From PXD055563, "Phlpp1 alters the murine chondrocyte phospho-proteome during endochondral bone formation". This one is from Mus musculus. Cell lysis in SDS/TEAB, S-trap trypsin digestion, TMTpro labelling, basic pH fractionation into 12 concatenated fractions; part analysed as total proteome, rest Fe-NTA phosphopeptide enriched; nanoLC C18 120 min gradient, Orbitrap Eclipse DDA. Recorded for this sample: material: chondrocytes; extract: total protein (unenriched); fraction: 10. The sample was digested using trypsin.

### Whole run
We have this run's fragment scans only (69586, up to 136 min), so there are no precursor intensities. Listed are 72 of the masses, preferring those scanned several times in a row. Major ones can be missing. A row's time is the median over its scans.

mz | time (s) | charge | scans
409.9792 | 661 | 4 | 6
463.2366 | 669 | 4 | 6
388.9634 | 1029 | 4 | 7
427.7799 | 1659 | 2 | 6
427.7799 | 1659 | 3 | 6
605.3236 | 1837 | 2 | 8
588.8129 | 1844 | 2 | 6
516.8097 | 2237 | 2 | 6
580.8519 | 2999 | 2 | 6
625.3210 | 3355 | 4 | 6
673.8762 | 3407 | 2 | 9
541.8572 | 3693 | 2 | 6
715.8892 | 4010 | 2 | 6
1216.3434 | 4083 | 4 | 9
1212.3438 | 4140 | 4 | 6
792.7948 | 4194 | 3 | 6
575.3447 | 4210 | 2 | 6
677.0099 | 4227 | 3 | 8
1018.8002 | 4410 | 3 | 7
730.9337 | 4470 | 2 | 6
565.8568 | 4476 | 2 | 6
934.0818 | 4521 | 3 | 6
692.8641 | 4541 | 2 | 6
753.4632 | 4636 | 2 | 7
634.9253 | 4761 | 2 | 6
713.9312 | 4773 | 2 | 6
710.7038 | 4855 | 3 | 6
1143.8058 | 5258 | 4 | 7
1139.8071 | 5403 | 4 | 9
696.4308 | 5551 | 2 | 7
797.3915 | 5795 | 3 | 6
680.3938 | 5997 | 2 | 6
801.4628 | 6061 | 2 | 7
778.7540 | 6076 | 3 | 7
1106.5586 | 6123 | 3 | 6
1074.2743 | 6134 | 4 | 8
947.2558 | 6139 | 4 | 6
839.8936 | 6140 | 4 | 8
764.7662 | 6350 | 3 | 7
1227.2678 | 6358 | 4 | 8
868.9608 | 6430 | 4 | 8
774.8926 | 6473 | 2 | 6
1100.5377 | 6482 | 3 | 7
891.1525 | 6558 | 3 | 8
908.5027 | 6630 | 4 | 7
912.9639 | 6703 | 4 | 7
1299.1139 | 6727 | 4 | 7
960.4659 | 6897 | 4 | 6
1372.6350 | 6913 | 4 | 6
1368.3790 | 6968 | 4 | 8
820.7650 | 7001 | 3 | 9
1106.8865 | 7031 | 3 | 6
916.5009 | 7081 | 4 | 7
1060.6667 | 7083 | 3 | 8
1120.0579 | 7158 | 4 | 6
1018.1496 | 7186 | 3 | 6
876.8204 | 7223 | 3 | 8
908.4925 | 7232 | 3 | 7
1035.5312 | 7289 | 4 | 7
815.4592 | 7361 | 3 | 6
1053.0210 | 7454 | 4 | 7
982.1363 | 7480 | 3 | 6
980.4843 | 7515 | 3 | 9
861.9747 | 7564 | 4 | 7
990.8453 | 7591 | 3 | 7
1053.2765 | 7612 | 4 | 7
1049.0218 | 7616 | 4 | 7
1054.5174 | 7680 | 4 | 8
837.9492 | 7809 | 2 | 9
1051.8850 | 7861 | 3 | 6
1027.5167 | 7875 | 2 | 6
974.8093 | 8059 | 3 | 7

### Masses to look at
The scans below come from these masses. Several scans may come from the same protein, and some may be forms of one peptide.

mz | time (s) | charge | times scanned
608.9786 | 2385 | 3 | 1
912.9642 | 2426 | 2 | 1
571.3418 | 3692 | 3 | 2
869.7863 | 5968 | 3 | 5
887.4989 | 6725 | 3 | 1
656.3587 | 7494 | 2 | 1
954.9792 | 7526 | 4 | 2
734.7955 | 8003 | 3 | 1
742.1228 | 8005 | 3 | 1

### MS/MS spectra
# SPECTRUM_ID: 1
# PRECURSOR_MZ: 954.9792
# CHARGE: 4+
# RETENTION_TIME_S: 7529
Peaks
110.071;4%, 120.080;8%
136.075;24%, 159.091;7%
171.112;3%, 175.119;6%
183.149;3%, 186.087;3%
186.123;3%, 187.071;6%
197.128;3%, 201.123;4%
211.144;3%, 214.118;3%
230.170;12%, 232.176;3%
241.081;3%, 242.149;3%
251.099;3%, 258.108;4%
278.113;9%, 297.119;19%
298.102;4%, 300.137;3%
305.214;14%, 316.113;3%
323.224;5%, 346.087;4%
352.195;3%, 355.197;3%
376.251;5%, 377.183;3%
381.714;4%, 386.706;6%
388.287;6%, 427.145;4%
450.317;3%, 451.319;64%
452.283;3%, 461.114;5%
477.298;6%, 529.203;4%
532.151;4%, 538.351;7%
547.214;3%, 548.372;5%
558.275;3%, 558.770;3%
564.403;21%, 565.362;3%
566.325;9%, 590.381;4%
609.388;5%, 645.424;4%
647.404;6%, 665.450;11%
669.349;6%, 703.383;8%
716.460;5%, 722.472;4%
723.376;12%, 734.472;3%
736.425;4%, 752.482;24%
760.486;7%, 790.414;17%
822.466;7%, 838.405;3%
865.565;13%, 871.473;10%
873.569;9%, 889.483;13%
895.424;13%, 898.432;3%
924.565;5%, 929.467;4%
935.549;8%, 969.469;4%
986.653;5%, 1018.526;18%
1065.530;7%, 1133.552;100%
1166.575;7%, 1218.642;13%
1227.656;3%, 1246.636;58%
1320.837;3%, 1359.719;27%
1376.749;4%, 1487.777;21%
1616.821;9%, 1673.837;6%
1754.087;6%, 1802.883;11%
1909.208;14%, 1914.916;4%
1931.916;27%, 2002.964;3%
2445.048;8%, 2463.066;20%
Peptide: [+304.2071]-FNHSVEDLLQEGEEADDDDIYNVLSTLK[+304.2071] (prob. 99%)
Source protein: Cohesin subunit SA-1 (Stag1, Q9D3E6)
Fragment matches: immonium H 110.071, immonium F 120.080, immonium Y 136.075, int NV-CO 186.123, int EG 187.071, int LS 201.123, int NV 214.118, int LQ 242.149, int QE 258.108, int YN 278.113, int EGE-H2O 298.102, tag ion 305.214, int EGE 316.113, int DDD 346.087, b3^2 352.195, int YNV 377.183, b4-H2O^2 386.706, y1 451.319, b1 452.283, int DDDD 461.114, b7-H2O^2 558.275, b7-NH3^2 558.770, y2 564.403, b2 566.325, y3 665.450, b3 703.383, y4-H2O 734.472, y4 752.482, b4 790.414, y5 865.565, b5-H2O 871.473, b5 889.483, b6 1018.526, b7 1133.552, a8 1218.642, b8 1246.636, b9 1359.719, b10 1487.777, b11 1616.821, b12 1673.837, b13 1802.883, b14-NH3 1914.916, b14 1931.916, b15 2002.964, b19-H2O 2445.048, b19 2463.066

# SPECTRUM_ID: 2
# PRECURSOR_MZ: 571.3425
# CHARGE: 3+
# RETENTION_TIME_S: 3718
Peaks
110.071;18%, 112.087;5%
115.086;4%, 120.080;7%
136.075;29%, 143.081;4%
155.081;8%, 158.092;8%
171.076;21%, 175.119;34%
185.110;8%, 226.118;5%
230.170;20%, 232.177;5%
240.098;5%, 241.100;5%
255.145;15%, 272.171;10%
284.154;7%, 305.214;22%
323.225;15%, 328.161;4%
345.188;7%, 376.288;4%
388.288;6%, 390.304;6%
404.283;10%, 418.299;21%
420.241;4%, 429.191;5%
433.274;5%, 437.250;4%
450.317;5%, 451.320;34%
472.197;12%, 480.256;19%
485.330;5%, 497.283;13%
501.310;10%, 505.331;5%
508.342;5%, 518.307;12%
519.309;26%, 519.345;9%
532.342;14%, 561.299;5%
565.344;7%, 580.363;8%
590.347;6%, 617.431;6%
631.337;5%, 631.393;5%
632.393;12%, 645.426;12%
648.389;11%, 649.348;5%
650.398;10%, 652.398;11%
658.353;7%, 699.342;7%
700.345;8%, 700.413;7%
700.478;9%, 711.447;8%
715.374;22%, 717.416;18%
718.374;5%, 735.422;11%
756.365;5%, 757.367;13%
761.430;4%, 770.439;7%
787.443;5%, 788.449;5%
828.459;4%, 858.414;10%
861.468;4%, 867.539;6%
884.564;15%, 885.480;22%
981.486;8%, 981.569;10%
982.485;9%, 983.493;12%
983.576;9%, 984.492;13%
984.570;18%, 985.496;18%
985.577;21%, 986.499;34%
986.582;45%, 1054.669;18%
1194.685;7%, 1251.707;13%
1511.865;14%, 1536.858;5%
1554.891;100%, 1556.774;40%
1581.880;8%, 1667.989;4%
Peptide: [+304.2071]-RGPLVGIGPTSTPR (prob. 99%)
Source protein: Nuclear pore complex protein Nup133 (Nup133, Q8R0G9)
Fragment matches: immonium R-NH3 112.087, y1-NH3 158.092, y1 175.119, y2-NH3 255.145, y2 272.171, tag ion 305.214, b2-NH3 501.310, y5 561.299, precursor-H2O^3 565.344, y6 658.353, b4-NH3 711.447, y7 715.374, y8 828.459, b6-NH3 867.539, b6 884.564, y9 885.480, b8 1054.669, y12 1194.685, y13 1251.707

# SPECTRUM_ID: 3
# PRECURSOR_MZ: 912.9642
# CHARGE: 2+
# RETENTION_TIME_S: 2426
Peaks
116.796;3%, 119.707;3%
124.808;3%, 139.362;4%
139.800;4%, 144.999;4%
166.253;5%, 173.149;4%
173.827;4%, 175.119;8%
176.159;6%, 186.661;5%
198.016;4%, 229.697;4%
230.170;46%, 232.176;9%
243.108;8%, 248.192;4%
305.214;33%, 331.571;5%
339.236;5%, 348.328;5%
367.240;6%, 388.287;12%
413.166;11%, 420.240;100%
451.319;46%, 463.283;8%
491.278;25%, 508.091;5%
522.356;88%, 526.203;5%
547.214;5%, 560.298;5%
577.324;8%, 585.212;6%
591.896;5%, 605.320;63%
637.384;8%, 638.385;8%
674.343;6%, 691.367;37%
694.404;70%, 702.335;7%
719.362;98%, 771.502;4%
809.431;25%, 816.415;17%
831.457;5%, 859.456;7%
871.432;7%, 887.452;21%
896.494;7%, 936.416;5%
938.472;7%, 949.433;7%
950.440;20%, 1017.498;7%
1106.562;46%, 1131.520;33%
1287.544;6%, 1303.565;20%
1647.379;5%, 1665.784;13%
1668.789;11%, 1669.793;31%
Peptide: [+304.2071]-DANNPAEN[+0.9840]GDAK[+304.2071] (prob. 99%)
Source protein: Non-histone chromosomal protein HMG-17 (Hmgn2, P09602)
Fragment matches: tag ion 305.214, int PAEN[+0.9840] 413.166, b1 420.240, y1 451.319, a2 463.283, b2 491.278, y2 522.356, a3 577.324, int PAEN[+0.9840]GD 585.212, b3 605.320, y3 637.384, a4 691.367, y4 694.404, b4-NH3 702.335, b4 719.362, y5 809.431, b5 816.415, a6 859.456, b6 887.452, y6 938.472, y8 1106.562, b8 1131.520, b10 1303.565

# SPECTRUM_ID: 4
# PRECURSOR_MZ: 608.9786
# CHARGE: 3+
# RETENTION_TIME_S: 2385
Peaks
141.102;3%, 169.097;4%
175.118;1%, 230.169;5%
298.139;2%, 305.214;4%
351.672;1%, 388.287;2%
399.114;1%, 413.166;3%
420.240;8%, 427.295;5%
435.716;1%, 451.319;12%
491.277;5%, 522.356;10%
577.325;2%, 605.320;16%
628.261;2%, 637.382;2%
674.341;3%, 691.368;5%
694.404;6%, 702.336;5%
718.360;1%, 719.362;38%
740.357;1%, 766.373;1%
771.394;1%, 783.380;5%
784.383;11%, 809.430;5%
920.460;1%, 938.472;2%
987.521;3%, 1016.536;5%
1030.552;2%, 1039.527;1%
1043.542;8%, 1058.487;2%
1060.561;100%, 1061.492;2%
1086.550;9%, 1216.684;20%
Same neutral mass as scan 3, at another charge. Recurring here: scan 3's b3, b4, y1, y2, y3, y4, y5 and y6.
Peptide: [+304.2071]-DANNPAEN[+0.9840]GDAK[+304.2071] (prob. 99%)
Source protein: Non-histone chromosomal protein HMG-17 (Hmgn2, P09602)
Fragment matches: int PAE 298.139, tag ion 305.214, int PAEN[+0.9840] 413.166, b1 420.240, y1 451.319, b2 491.277, y2 522.356, a3 577.325, b3 605.320, y3 637.382, a4 691.368, y4 694.404, b4-NH3 702.336, b4 719.362, y5 809.430, y6-H2O 920.460, y6 938.472

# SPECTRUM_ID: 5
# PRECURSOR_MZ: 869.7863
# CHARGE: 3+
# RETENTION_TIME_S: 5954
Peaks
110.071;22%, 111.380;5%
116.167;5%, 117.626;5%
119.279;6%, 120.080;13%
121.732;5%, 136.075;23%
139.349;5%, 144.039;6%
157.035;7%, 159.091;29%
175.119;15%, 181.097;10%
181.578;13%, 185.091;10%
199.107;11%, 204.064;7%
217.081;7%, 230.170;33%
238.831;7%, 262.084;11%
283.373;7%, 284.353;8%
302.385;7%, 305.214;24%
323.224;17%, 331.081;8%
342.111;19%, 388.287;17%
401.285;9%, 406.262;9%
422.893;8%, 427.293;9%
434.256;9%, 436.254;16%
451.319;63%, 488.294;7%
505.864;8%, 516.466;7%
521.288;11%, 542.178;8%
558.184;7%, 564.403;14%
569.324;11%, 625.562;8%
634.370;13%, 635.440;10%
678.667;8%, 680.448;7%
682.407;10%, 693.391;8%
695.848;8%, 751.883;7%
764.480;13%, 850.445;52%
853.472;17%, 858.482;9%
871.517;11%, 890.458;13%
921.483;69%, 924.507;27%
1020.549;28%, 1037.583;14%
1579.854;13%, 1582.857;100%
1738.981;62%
Peptide: [+304.2071]-ESITDAVWGSESNYEAIK[+304.2071] (prob. 99%)
Source protein: Nuclear pore complex protein Nup133 (Nup133, Q8R0G9)
Fragment matches: immonium Y 136.075, immonium W 159.091, tag ion 305.214, a1 406.262, b1 434.256, y1 451.319, b2 521.288, y2 564.403, b3 634.370, y3 635.440, y4 764.480, b5 850.445, b6 921.483, b7 1020.549

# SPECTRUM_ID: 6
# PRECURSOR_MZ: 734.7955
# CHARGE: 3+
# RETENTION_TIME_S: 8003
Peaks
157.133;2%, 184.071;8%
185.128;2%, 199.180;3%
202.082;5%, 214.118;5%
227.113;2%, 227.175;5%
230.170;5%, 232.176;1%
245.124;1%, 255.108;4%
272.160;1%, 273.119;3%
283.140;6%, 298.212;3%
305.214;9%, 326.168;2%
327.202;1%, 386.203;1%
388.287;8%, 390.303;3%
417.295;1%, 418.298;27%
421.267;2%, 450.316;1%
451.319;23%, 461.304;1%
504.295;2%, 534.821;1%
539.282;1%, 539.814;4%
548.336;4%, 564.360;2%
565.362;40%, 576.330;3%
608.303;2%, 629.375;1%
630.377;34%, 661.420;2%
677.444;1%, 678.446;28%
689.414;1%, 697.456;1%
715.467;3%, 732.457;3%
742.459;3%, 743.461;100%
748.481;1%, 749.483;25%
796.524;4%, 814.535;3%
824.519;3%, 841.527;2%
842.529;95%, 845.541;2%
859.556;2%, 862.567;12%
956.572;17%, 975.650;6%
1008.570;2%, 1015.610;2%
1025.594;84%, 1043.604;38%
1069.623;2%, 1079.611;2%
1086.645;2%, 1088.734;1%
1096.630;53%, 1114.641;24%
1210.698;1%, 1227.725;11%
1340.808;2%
Peptide: [+304.2071]-LPDLVNSAILLALNK[+304.2071] (prob. 99%)
Source protein: Nuclear pore complex protein Nup133 (Nup133, Q8R0G9)
Fragment matches: int AI-CO 157.133, int NS-H2O 184.071, int AI 185.128, int IL-CO 199.180, int NS 202.082, int VN 214.118, int IL 227.175, int NSA-H2O 255.108, int SAI 272.160, int NSA 273.119, int AIL 298.212, tag ion 305.214, int PDL 326.168, int LVN 327.202, int NSAI 386.203, a1 390.303, b1 418.298, y1 451.319, int PDLVN 539.282, y2-NH3 548.336, y2 565.362, b3 630.377, y3-NH3 661.420, y3 678.446, a4 715.467, y4-NH3 732.457, b4 743.461, y4 749.483, a5 814.535, b5-H2O 824.519, b5 842.529, y5-NH3 845.541, y5 862.567, b6 956.572, y6 975.650, a7 1015.610, b7-H2O 1025.594, b7 1043.604, a8 1086.645, y7 1088.734, b8-H2O 1096.630, b8 1114.641, b9-NH3 1210.698, b9 1227.725, b10 1340.808

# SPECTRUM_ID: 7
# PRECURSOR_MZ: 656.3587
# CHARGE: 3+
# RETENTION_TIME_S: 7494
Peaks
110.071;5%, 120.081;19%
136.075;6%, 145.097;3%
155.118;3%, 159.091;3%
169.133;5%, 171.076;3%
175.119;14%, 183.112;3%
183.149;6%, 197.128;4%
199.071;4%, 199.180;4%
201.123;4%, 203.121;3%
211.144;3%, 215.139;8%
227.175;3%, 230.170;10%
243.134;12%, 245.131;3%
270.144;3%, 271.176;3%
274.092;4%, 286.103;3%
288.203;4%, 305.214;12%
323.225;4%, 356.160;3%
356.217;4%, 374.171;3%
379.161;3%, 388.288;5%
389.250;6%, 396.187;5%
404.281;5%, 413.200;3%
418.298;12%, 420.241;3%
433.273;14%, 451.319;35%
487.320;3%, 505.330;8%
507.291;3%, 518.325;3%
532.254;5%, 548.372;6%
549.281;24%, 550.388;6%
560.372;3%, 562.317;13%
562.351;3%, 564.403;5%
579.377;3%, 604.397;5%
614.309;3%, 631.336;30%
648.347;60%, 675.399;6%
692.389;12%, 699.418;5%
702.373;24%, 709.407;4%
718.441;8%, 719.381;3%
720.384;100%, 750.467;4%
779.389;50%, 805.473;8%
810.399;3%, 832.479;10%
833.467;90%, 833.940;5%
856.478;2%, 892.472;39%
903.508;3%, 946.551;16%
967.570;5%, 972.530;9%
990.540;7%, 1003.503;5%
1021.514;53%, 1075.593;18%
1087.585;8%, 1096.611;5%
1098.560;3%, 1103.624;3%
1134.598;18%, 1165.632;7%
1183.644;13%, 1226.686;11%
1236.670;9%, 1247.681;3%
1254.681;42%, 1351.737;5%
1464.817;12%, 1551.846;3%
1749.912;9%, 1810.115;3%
Peptide: [+304.2071]-QESALIELMVC[+57.0215]TIR (prob. 99%)
Source protein: Cohesin subunit SA-1 (Stag1, Q9D3E6)
Fragment matches: y1 175.119, int TI-H2O 197.128, int LI-CO 199.180, int TI 215.139, int LI 227.175, int IE 243.134, int LM 245.131, y2-NH3 271.176, y2 288.203, tag ion 305.214, int LIE 356.217, int ELM 374.171, y3 389.250, b1 433.273, y4-NH3 532.254, y4 549.281, b2 562.317, b3-H2O 631.336, y5 648.347, a4 692.389, b4-H2O 702.373, b4 720.384, y6 779.389, a5 805.473, b5 833.467, y7 892.472, b6 946.551, y8-H2O 1003.503, y8 1021.514, b7 1075.593, y9 1134.598, y10 1247.681

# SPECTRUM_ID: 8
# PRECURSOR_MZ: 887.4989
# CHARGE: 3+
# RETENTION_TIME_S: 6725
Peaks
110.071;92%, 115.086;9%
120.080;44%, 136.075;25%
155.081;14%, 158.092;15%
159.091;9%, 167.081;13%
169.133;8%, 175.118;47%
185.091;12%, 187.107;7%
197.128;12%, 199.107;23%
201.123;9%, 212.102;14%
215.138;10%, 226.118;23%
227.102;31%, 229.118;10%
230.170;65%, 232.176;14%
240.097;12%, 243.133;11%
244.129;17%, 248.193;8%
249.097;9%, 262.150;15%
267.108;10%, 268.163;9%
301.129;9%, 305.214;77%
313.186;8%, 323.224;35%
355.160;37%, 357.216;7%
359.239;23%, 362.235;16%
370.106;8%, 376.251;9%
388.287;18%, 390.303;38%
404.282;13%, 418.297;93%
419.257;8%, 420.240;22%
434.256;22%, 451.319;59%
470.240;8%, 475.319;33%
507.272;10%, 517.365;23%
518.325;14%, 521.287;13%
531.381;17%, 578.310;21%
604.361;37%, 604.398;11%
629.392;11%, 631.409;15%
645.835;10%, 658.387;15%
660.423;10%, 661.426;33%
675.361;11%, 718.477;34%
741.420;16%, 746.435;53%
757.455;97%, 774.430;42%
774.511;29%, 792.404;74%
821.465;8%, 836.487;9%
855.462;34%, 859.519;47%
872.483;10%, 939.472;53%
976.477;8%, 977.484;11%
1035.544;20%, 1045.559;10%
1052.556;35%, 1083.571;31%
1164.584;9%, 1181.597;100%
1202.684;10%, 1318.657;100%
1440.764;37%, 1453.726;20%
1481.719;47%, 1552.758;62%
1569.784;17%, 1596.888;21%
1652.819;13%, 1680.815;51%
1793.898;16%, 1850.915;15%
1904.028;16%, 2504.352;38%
Peptide: [+304.2071]-IVSMTLDK[+304.2071]EYDVAVEAIR (prob. 99%)
Source protein: Cohesin subunit SA-1 (Stag1, Q9D3E6)
Fragment matches: immonium Y 136.075, y1-NH3 158.092, y1 175.118, tag ion 305.214, y3 359.239, a1 390.303, b1 418.297, b2 517.365, b3 604.398, y6 658.387, y7 757.455, b5 836.487, y8-NH3 855.462, y8 872.483, y9 1035.544, y10 1164.584, y11 1596.888, b11 1904.028

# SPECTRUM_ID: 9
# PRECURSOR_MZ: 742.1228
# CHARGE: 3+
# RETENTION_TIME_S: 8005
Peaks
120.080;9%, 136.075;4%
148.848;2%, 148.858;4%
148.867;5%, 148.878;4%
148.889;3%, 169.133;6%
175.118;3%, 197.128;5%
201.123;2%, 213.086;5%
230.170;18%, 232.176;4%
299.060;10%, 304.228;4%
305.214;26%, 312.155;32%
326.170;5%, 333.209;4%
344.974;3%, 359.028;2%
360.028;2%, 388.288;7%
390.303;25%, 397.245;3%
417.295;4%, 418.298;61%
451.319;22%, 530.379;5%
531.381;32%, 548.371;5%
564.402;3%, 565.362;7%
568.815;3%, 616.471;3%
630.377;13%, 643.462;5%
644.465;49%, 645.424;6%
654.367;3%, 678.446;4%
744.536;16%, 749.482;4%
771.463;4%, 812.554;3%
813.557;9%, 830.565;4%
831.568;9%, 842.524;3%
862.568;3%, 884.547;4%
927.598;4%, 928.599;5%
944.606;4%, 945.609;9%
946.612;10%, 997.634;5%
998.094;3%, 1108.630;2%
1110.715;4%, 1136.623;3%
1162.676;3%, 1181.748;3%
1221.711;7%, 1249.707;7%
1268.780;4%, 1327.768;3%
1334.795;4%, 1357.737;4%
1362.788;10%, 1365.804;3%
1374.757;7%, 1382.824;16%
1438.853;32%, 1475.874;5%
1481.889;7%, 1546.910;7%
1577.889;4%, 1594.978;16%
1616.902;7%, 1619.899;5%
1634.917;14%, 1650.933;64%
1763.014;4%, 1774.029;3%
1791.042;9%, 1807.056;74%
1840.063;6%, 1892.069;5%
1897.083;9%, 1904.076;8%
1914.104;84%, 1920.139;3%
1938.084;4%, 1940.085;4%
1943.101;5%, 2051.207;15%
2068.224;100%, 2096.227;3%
Peptide: unassigned

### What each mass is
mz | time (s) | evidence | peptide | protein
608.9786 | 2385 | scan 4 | [+304.2071]-DANNPAEN[+0.9840]GDAK[+304.2071] | Hmgn2
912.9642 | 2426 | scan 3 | [+304.2071]-DANNPAEN[+0.9840]GDAK[+304.2071] | Hmgn2
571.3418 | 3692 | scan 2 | [+304.2071]-RGPLVGIGPTSTPR | Nup133
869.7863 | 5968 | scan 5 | [+304.2071]-ESITDAVWGSESNYEAIK[+304.2071] | Nup133
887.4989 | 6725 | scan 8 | [+304.2071]-IVSMTLDK[+304.2071]EYDVAVEAIR | Stag1
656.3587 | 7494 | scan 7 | [+304.2071]-QESALIELMVC[+57.0215]TIR | Stag1
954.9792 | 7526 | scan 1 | [+304.2071]-FNHSVEDLLQEGEEADDDDIYNVLSTLK[+304.2071] | Stag1
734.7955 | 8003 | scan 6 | [+304.2071]-LPDLVNSAILLALNK[+304.2071] | Nup133
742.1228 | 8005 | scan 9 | unknown | -

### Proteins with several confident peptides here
- Scans 1, 7 and 8: 3 peptides of Cohesin subunit SA-1 (Stag1, Q9D3E6). These scans cover residues 378-395, 521-534 and 669-696 of its 1258 residues.
- Scans 2, 5 and 6: 3 peptides of Nuclear pore complex protein Nup133 (Nup133, Q8R0G9). These scans cover residues 17-30, 317-334 and 659-673 of its 1155 residues.